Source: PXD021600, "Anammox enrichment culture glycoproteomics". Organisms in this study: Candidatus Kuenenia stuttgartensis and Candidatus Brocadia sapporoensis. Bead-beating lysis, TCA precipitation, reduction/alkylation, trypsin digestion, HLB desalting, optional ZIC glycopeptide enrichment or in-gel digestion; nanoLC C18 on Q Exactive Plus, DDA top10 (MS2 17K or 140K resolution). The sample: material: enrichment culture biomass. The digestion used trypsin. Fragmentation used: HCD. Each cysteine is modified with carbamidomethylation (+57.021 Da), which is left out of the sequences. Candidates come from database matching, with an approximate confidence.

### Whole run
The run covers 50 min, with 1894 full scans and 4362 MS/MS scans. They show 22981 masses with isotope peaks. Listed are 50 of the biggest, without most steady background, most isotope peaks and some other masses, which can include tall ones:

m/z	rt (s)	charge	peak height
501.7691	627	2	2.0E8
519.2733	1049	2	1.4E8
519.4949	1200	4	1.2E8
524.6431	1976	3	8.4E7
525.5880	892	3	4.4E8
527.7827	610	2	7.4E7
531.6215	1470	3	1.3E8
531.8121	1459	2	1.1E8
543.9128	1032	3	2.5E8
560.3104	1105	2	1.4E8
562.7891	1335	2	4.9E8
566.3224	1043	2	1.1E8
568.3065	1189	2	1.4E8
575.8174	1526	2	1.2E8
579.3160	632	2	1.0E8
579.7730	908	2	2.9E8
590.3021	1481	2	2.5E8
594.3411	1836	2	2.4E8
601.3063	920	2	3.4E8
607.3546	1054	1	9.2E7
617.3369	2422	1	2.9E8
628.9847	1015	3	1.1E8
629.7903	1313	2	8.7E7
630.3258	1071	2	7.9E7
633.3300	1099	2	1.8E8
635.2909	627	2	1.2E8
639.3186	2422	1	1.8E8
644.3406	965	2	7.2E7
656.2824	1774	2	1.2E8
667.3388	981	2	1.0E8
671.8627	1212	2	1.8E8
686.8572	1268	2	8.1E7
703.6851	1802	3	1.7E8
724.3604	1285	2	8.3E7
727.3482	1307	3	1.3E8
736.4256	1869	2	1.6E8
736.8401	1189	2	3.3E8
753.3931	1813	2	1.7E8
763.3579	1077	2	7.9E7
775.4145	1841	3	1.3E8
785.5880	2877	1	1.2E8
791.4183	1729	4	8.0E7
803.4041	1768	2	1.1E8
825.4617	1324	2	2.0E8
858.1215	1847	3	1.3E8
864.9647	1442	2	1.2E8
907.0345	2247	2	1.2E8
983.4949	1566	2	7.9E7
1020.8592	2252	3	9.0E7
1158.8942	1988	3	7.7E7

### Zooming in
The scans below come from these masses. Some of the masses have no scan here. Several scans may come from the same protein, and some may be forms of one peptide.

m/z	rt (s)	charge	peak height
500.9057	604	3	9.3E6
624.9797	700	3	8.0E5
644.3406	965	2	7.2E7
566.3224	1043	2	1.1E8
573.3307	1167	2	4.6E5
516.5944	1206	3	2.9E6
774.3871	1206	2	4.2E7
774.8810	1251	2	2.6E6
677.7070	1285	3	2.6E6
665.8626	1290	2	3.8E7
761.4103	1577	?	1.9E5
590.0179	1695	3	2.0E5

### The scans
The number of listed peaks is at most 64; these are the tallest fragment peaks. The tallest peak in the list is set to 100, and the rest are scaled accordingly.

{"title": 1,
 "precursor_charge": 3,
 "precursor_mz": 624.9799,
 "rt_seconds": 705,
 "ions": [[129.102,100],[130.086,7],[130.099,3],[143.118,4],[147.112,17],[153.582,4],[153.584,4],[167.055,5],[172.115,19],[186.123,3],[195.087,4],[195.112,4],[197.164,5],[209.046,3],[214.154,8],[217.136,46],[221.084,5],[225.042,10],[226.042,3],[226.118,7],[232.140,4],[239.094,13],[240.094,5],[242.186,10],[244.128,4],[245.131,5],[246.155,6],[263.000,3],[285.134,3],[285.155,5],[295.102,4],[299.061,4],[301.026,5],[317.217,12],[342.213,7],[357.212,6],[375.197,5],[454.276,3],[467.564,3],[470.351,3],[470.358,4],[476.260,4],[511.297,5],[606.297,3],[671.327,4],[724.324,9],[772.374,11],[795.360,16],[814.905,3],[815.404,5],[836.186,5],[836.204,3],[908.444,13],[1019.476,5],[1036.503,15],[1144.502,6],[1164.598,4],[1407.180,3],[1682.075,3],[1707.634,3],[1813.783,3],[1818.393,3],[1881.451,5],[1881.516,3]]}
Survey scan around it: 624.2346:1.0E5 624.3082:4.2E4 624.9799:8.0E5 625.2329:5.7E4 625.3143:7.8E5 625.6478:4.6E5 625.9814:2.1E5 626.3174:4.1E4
Likeliest peptide: MLKIDKDEQTCGHGLK
Conf.: firm, 99%
Protein: Rhamnogalacturonan lyase domain-containing protein (kustd1713, Q1PZE4, Kuenenia stuttgartiensis)
Explained peaks: 129.102 is y1-H2O+ | 130.086 is y1-NH3+ | 147.112 is y1+ | 217.136 is a2+ | 242.186 is y2-H2O+ | 245.131 is b2+ | 317.217 is y3+ | 357.212 is int. KID | 454.276 is y4+ | 511.297 is y5+ | 671.327 is y6+ | 772.374 is y7+ | 814.905 is y14++ | 815.404 is y14++ M+1 | 1144.502 is y10+

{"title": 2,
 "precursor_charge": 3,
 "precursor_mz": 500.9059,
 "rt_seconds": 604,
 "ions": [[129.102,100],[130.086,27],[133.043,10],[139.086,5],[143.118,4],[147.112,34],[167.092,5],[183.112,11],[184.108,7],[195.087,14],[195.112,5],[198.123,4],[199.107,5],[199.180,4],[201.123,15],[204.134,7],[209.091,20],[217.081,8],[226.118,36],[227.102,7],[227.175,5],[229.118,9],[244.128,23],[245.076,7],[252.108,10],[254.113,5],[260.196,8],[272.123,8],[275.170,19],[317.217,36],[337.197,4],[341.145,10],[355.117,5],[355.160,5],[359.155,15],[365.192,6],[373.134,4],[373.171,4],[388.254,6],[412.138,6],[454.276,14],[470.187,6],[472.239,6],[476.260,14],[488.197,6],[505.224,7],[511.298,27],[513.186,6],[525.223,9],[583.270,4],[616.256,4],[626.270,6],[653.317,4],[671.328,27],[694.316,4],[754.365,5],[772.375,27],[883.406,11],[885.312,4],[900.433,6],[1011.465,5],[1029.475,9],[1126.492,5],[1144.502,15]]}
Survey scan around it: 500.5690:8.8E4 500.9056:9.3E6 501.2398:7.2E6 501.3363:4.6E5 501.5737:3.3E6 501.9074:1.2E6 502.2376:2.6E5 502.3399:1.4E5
Relative to scan 1, the neutral mass is about 372.22 Da lighter. Recurring here: that scan's y1+, y3+, y4+, y5+, y6+, y7+ and y10+.
Likeliest peptide: IDKDEQTCGHGLK
Conf.: firm, 99%
Protein: Rhamnogalacturonan lyase domain-containing protein (kustd1713, Q1PZE4, Kuenenia stuttgartiensis)
Explained peaks: 129.102 is y1-H2O+ | 130.086 is y1-NH3+ | 133.043 is immonium C(cam) | 147.112 is y1+ | 201.123 is a2+ | 229.118 is b2+ | 252.108 is int. GHG | 260.196 is y2+ | 317.217 is y3+ | 355.117 is int. CGH | 355.160 is int. KDE-H2O | 359.155 is int. DKD | 365.192 is int. GHGL | 373.134 is int. DEQ | 373.171 is int. KDE | 412.138 is int. CGHG | 454.276 is y4+ | 472.239 is b4+ | 488.197 is int. DKDE | 511.298 is y5+ | 583.270 is b5-H2O+ | 671.328 is y6+ | 694.316 is y12++ | 754.365 is y7-H2O+ | 772.375 is y7+ | 883.406 is y8-NH3+ | 900.433 is y8+ | 1011.465 is y9-H2O+ | 1029.475 is y9+ | 1126.492 is y10-H2O+ | 1144.502 is y10+

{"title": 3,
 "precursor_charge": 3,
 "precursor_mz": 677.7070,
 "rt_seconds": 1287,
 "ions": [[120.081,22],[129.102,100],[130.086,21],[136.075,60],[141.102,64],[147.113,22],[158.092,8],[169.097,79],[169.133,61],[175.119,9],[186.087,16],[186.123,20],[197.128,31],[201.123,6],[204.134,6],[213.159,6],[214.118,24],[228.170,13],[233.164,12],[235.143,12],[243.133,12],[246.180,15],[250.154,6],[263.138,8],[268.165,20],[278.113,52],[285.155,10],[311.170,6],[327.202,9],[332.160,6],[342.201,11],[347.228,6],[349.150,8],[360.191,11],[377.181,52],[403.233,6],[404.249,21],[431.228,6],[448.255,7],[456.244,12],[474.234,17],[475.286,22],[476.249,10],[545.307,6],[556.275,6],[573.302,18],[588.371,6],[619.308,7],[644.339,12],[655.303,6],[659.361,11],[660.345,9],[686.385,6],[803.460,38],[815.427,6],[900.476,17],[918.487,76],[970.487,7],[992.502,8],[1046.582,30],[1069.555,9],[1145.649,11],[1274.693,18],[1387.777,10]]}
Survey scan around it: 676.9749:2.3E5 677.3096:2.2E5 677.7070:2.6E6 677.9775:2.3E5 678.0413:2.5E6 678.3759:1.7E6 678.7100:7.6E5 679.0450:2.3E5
Likeliest peptide: APVYNVIEVKN(+0.98)GGTIAGTVK
Conf.: firm, 99%
Protein: Rhamnogalacturonan lyase domain-containing protein (kustd1713, Q1PZE4, Kuenenia stuttgartiensis)
Explained peaks: 129.102 is y1-H2O+ | 130.086 is y1-NH3+ | 136.075 is immonium Y | 141.102 is a2+ | 147.113 is y1+ | 169.097 is b2+ | 169.133 is int. PV-CO | 186.123 is int. NV-CO | 197.128 is int. PV | 201.123 is int. TV | 213.159 is int. VI | 214.118 is int. NV | 228.170 is y2-H2O+ | 235.143 is int. VY-CO | 243.133 is int. IE | 246.180 is y2+ | 250.154 is b3-H2O+ | 263.138 is int. VY | 268.165 is b3+ | 278.113 is int. YN | 327.202 is int. NVI | 342.201 is int. VIE | 347.228 is y3+ | 360.191 is int. PVY | 377.181 is int. VYN | 403.233 is a4+ | 404.249 is y4+ | 431.228 is b4+ | 456.244 is int. NVIE | 474.234 is int. PVYN | 475.286 is y5+ | 476.249 is int. VYNV | 573.302 is int. PVYNV | 588.371 is y6+ | 644.339 is b6+ | 686.385 is int. PVYNVI | 803.460 is y9+ | 900.476 is y10-H2O+ | 918.487 is y10+ | 1046.582 is y11+ | 1145.649 is y12+ | 1274.693 is y13+ | 1387.777 is y14+

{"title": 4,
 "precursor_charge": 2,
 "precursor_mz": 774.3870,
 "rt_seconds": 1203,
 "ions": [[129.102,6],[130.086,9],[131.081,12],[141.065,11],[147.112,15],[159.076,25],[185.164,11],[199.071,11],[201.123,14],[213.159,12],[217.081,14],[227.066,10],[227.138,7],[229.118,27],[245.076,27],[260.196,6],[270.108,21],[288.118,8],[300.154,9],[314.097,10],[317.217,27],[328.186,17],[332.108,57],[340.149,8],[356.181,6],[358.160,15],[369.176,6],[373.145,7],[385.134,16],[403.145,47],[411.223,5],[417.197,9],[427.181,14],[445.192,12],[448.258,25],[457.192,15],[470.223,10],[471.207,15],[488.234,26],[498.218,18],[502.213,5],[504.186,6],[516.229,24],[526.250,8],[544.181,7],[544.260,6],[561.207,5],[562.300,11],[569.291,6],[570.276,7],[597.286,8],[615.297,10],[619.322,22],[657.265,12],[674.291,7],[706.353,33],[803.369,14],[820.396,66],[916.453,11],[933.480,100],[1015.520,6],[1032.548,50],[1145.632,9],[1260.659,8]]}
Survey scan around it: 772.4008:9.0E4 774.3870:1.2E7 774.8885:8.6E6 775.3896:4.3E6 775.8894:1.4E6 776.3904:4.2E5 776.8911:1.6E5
Likeliest peptide: ASEDLVINSGNMGIK
Conf.: firm, 99%
Protein: Rhamnogalacturonan lyase domain-containing protein (kustd1713, Q1PZE4, Kuenenia stuttgartiensis)
Explained peaks: 129.102 is y1-H2O+ | 130.086 is y1-NH3+ | 131.081 is a2+ | 141.065 is b2-H2O+ | 147.112 is y1+ | 159.076 is b2+ | 185.164 is int. LV-CO | 199.071 is int. SE-H2O | 201.123 is int. DL-CO | 213.159 is int. LV | 217.081 is int. SE | 227.066 is int. ED-H2O | 229.118 is int. DL | 245.076 is int. ED | 260.196 is y2+ | 270.108 is b3-H2O+ | 288.118 is b3+ | 314.097 is int. SED-H2O | 317.217 is y3+ | 328.186 is int. DLV | 332.108 is int. SED | 340.149 is int. EDL-H2O | 358.160 is int. EDL | 373.145 is int. NSGN | 385.134 is b4-H2O+ | 403.145 is b4+ | 445.192 is int. SEDL | 448.258 is y4+ | 488.234 is a5+ | 498.218 is b5-H2O+ | 516.229 is b5+ | 562.300 is y5+ | 597.286 is b6-H2O+ | 615.297 is b6+ | 619.322 is y6+ | 706.353 is y7+ | 803.369 is y8-NH3+ | 820.396 is y8+ | 916.453 is y9-NH3+ | 933.480 is y9+ | 1015.520 is y10-NH3+ | 1032.548 is y10+ | 1145.632 is y11+ | 1260.659 is y12+

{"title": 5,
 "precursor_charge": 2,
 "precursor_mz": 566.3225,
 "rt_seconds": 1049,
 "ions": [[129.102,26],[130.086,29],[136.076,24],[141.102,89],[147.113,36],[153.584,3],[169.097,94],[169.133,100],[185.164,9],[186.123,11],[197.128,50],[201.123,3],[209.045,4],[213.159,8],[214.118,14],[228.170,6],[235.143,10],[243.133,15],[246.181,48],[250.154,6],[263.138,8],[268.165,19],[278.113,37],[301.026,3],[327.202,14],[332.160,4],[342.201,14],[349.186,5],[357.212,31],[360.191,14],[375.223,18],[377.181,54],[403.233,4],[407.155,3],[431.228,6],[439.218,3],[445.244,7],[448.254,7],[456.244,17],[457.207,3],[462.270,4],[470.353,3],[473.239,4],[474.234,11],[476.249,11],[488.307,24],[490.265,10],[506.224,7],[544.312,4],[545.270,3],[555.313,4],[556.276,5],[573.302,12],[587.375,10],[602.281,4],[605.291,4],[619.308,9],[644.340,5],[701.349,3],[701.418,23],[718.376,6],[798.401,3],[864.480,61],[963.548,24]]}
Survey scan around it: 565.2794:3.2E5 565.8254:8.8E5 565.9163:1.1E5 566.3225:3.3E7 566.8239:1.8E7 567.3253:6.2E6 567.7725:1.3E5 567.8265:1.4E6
Compared with scan 3, the neutral mass is about 899.47 Da lighter. Recurring here: that scan's b2+, b3+, b4+, b6+, y1+ and y2+. Shifted by that mass: scan 3's y13+ to 375.223 (y3+ here), y14+ to 488.307 (y4+ here).
Likeliest peptide: APVYNVIEVK
Conf.: firm, 99%
Protein: Rhamnogalacturonan lyase domain-containing protein (kustd1713, Q1PZE4, Kuenenia stuttgartiensis)
Explained peaks: 129.102 is y1-H2O+ | 130.086 is y1-NH3+ | 136.076 is immonium Y | 141.102 is a2+ | 147.113 is y1+ | 169.097 is b2+ | 169.133 is int. PV-CO | 185.164 is int. VI-CO | 186.123 is int. NV-CO | 197.128 is int. PV | 213.159 is int. VI | 214.118 is int. NV | 228.170 is y2-H2O+ | 235.143 is int. VY-CO | 243.133 is int. IE | 246.181 is y2+ | 250.154 is b3-H2O+ | 263.138 is int. VY | 268.165 is b3+ | 278.113 is int. YN | 327.202 is int. NVI | 342.201 is int. VIE | 357.212 is y3-H2O+ | 360.191 is int. PVY | 375.223 is y3+ | 377.181 is int. VYN | 403.233 is a4+ | 431.228 is b4+ | 456.244 is int. NVIE | 474.234 is int. PVYN | 476.249 is int. VYNV | 488.307 is y4+ | 490.265 is int. YNVI | 545.270 is b5+ | 573.302 is int. PVYNV | 587.375 is y5+ | 644.340 is b6+ | 701.418 is y6+ | 864.480 is y7+ | 963.548 is y8+

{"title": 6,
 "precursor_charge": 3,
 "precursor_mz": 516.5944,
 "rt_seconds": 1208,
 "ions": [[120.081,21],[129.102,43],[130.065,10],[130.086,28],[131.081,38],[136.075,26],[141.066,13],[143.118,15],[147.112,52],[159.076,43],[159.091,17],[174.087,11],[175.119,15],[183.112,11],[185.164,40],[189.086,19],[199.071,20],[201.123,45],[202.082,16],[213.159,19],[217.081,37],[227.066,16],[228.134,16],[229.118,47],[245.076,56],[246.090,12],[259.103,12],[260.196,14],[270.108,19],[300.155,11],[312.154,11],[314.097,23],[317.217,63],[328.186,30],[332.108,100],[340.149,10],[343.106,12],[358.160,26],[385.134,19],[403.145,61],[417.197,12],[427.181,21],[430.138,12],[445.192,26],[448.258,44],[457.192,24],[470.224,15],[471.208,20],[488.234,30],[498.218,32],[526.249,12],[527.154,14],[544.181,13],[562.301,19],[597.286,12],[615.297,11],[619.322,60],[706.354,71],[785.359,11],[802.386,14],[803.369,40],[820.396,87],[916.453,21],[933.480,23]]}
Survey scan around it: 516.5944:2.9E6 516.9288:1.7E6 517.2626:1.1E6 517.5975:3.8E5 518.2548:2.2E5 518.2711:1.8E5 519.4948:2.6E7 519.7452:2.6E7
Same neutral mass as scan 4, at another charge and at about the same time. Shared peaks include that scan's y2+, y3+, y4+, y5+, y6+, y7+, y8+ and y9+.
Likeliest peptide: ASEDLVINSGNMGIK
Conf.: firm, 99%
Protein: Rhamnogalacturonan lyase domain-containing protein (kustd1713, Q1PZE4, Kuenenia stuttgartiensis)
Explained peaks: 129.102 is y1-H2O+ | 130.086 is y1-NH3+ | 131.081 is a2+ | 141.066 is b2-H2O+ | 147.112 is y1+ | 159.076 is b2+ | 174.087 is int. NS-CO | 185.164 is int. LV-CO | 189.086 is int. SE-CO | 199.071 is int. SE-H2O | 201.123 is int. DL-CO | 202.082 is int. NS | 213.159 is int. LV | 217.081 is int. SE | 227.066 is int. ED-H2O | 228.134 is int. IN | 229.118 is int. DL | 245.076 is int. ED | 246.090 is int. NM | 259.103 is int. NSG | 260.196 is y2+ | 270.108 is b3-H2O+ | 314.097 is int. SED-H2O | 317.217 is y3+ | 328.186 is int. DLV | 332.108 is int. SED | 340.149 is int. EDL-H2O | 358.160 is int. EDL | 385.134 is b4-H2O+ | 403.145 is b4+ | 445.192 is int. SEDL | 448.258 is y4+ | 498.218 is b5-H2O+ | 562.301 is y5+ | 597.286 is b6-H2O+ | 615.297 is b6+ | 619.322 is y6+ | 706.354 is y7+ | 802.386 is y8-H2O+ | 803.369 is y8-NH3+ | 820.396 is y8+ | 916.453 is y9-NH3+ | 933.480 is y9+

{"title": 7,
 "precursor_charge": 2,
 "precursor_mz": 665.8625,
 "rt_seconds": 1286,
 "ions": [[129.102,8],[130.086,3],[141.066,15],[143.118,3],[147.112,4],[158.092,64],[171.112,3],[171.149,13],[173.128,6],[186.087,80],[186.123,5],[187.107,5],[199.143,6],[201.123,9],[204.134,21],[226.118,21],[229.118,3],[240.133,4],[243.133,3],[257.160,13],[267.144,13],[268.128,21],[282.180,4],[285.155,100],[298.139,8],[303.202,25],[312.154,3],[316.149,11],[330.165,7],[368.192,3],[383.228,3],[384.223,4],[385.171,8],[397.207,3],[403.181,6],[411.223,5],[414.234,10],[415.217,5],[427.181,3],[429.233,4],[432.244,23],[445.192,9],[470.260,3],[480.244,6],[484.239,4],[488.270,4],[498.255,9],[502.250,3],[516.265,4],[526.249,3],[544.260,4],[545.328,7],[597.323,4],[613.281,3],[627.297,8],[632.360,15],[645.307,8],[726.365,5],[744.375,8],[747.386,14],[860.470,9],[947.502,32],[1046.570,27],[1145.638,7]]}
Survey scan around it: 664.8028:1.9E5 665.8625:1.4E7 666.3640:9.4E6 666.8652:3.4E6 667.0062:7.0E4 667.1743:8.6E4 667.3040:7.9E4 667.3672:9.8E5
Likeliest peptide: NAVVSLDSIEVGK
Conf.: firm, 99%
Protein: Rhamnogalacturonan lyase domain-containing protein (kustd1713, Q1PZE4, Kuenenia stuttgartiensis)
Explained peaks: 129.102 is y1-H2O+ | 130.086 is y1-NH3+ | 143.118 is int. AV-CO | 147.112 is y1+ | 158.092 is a2+ | 171.112 is int. AV | 171.149 is int. VV-CO | 173.128 is int. SL-CO | 186.087 is b2+ | 186.123 is y2-H2O+ | 187.107 is y2-NH3+ | 199.143 is int. VV | 201.123 is int. SL | 204.134 is y2+ | 229.118 is int. LD | 243.133 is int. IE | 257.160 is a3+ | 267.144 is b3-H2O+ | 268.128 is b3-NH3+ | 285.155 is b3+ | 298.139 is int. SLD-H2O | 303.202 is y3+ | 312.154 is int. SIE-H2O | 316.149 is int. SLD | 330.165 is int. SIE | 384.223 is b4+ | 403.181 is int. SLDS | 414.234 is y4-H2O+ | 415.217 is y4-NH3+ | 429.233 is int. LDSI | 432.244 is y4+ | 445.192 is int. DSIE | 545.328 is y5+ | 632.360 is y6+ | 747.386 is y7+ | 860.470 is y8+ | 947.502 is y9+ | 1046.570 is y10+ | 1145.638 is y11+

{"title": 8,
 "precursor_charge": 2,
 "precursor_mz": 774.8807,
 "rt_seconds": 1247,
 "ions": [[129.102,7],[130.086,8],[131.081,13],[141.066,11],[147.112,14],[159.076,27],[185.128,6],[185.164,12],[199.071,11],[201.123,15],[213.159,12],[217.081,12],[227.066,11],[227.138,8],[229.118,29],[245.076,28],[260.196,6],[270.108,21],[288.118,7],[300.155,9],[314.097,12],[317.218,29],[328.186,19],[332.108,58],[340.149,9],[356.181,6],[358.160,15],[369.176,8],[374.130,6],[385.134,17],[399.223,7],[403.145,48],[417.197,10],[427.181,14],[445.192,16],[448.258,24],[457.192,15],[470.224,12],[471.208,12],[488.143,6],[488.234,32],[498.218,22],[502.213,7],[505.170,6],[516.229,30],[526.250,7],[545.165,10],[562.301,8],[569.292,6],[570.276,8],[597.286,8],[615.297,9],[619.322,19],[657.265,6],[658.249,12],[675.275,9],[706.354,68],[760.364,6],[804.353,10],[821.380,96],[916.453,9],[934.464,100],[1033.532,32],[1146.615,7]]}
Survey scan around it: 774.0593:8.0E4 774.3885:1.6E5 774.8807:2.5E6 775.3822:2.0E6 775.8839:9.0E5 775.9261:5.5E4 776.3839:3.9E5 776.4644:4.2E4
Against scan 6, the neutral mass is about 0.99 Da heavier. Shared peaks include that scan's b6+, y1+, y2+, y3+, y4+, y5+, y6+ and y7+. Shifted by that mass: that scan's y8+ to 821.380, y9+ to 934.464.
Likeliest peptide: ASEDLVIN(+0.98)SGNMGIK
Conf.: firm, 99%
Protein: Rhamnogalacturonan lyase domain-containing protein (kustd1713, Q1PZE4, Kuenenia stuttgartiensis)
Explained peaks: 129.102 is y1-H2O+ | 130.086 is y1-NH3+ | 131.081 is a2+ | 141.066 is b2-H2O+ | 147.112 is y1+ | 159.076 is b2+ | 185.164 is int. LV-CO | 199.071 is int. SE-H2O | 201.123 is int. DL-CO | 213.159 is int. LV | 217.081 is int. SE | 227.066 is int. ED-H2O | 229.118 is int. DL | 245.076 is int. ED | 260.196 is y2+ | 270.108 is b3-H2O+ | 288.118 is b3+ | 314.097 is int. SED-H2O | 317.218 is y3+ | 328.186 is int. DLV | 332.108 is int. SED | 340.149 is int. EDL-H2O | 358.160 is int. EDL | 374.130 is int. N(+0.98)SGN | 385.134 is b4-H2O+ | 403.145 is b4+ | 445.192 is int. SEDL | 448.258 is y4+ | 488.234 is a5+ | 498.218 is b5-H2O+ | 516.229 is b5+ | 562.301 is y5+ | 597.286 is b6-H2O+ | 615.297 is b6+ | 619.322 is y6+ | 706.354 is y7+ | 804.353 is y8-NH3+ | 821.380 is y8+ | 916.453 is y9-H2O+ | 934.464 is y9+ | 1033.532 is y10+ | 1146.615 is y11+

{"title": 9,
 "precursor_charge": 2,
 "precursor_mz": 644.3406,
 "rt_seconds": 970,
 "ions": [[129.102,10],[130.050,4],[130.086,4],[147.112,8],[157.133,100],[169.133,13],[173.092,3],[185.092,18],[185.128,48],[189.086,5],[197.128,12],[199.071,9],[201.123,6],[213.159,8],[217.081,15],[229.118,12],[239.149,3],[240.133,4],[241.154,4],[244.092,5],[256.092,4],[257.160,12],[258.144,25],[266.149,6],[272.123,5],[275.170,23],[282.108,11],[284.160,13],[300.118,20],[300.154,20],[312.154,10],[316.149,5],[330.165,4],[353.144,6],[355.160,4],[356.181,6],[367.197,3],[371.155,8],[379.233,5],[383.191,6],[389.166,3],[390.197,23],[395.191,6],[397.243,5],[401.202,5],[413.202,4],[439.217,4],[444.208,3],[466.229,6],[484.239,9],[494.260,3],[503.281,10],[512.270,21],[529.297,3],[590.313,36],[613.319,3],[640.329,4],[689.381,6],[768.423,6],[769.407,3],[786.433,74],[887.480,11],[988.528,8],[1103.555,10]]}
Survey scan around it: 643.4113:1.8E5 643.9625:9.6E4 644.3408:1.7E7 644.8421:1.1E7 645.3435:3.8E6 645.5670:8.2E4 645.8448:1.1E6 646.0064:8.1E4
Likeliest peptide: ALDTTPVSLDQK
Conf.: firm, 99%
Protein: Rhamnogalacturonan lyase domain-containing protein (kustd1713, Q1PZE4, Kuenenia stuttgartiensis)
Explained peaks: 129.102 is y1-H2O+ | 130.086 is y1-NH3+ | 147.112 is y1+ | 157.133 is a2+ | 169.133 is int. PV-CO | 185.128 is b2+ | 189.086 is int. DT-CO | 197.128 is int. PV | 199.071 is int. DT-H2O | 201.123 is int. SL | 217.081 is int. DT | 229.118 is int. LD | 244.092 is int. DQ | 257.160 is y2-H2O+ | 258.144 is y2-NH3+ | 266.149 is int. PVS-H2O | 275.170 is y2+ | 284.160 is int. PVS | 300.154 is b3+ | 312.154 is int. LDT-H2O | 316.149 is int. SLD | 330.165 is int. LDT | 383.191 is b4-H2O+ | 390.197 is y3+ | 397.243 is int. PVSL | 401.202 is b4+ | 444.208 is int. SLDQ | 484.239 is b5-H2O+ | 503.281 is y4+ | 512.270 is int. PVSLD | 590.313 is y5+ | 640.329 is int. PVSLDQ | 689.381 is y6+ | 768.423 is y7-H2O+ | 769.407 is y7-NH3+ | 786.433 is y7+ | 887.480 is y8+ | 988.528 is y9+ | 1103.555 is y10+

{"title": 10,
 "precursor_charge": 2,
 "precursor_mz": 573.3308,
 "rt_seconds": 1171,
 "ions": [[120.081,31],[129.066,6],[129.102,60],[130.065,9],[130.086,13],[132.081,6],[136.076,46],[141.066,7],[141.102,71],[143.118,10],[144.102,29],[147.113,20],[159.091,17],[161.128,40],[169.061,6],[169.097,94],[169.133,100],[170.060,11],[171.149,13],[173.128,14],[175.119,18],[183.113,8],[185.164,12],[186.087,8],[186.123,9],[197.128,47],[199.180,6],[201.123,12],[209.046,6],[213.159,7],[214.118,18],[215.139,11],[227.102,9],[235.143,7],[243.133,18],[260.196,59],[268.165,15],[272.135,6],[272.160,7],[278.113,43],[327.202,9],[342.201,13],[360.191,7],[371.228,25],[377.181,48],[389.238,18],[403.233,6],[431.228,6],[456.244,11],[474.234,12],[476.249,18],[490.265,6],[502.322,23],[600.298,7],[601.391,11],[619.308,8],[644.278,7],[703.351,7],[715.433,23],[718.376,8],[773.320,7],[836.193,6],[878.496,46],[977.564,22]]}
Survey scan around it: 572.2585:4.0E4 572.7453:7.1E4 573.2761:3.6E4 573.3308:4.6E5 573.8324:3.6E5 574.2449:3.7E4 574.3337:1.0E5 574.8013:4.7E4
Likeliest peptide: APVYNVIEVK(+14.02)
Conf.: speculative, 35%
Alternative assignments: APVYNVIE(+14.02)VK - speculative, 25%; something else - tentative, 40%
Protein: Rhamnogalacturonan lyase domain-containing protein (kustd1713, Q1PZE4, Kuenenia stuttgartiensis), if the peptide is right
Explained peaks, taking the likeliest candidate: 136.076 is immonium Y | 141.102 is a2+ | 143.118 is y1-H2O+ | 144.102 is y1-NH3+ | 161.128 is y1+ | 169.097 is b2+ | 169.133 is int. PV-CO | 185.164 is int. VI-CO | 186.123 is int. NV-CO | 197.128 is int. PV | 213.159 is int. VI | 214.118 is int. NV | 215.139 is int. IE-CO | 243.133 is int. IE | 260.196 is y2+ | 268.165 is b3+ | 278.113 is int. YN | 327.202 is int. NVI | 342.201 is int. VIE | 360.191 is int. PVY | 371.228 is y3-H2O+ | 377.181 is int. VYN | 389.238 is y3+ | 403.233 is a4+ | 431.228 is b4+ | 456.244 is int. NVIE | 474.234 is int. PVYN | 476.249 is int. VYNV | 490.265 is int. YNVI | 502.322 is y4+ | 601.391 is y5+ | 715.433 is y6+ | 878.496 is y7+ | 977.564 is y8+

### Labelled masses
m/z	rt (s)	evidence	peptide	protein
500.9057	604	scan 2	IDKDEQTCGHGLK	Rhamnogalacturonan lyase domain-containing protein (Q1PZE4)
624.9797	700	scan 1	MLKIDKDEQTCGHGLK	Rhamnogalacturonan lyase domain-containing protein (Q1PZE4)
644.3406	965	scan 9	ALDTTPVSLDQK	Rhamnogalacturonan lyase domain-containing protein (Q1PZE4)
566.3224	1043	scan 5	APVYNVIEVK	Rhamnogalacturonan lyase domain-containing protein (Q1PZE4)
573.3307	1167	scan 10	APVYNVIEVK(+14.02) (only a guess)	Rhamnogalacturonan lyase domain-containing protein (Q1PZE4), if the peptide is right
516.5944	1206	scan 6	ASEDLVINSGNMGIK	Rhamnogalacturonan lyase domain-containing protein (Q1PZE4)
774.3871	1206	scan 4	ASEDLVINSGNMGIK	Rhamnogalacturonan lyase domain-containing protein (Q1PZE4)
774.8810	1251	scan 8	ASEDLVIN(+0.98)SGNMGIK	Rhamnogalacturonan lyase domain-containing protein (Q1PZE4)
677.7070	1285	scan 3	APVYNVIEVKN(+0.98)GGTIAGTVK	Rhamnogalacturonan lyase domain-containing protein (Q1PZE4)
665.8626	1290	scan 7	NAVVSLDSIEVGK	Rhamnogalacturonan lyase domain-containing protein (Q1PZE4)
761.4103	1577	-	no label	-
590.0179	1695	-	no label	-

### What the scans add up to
- Scans 1, 2, 3, 4, 5, 6, 7, 8 and 9: 7 peptides of Rhamnogalacturonan lyase domain-containing protein (kustd1713, Q1PZE4, Kuenenia stuttgartiensis). These scans cover residues 35-54 and 64-119 of its 252 residues. Scan 10 may belong here too.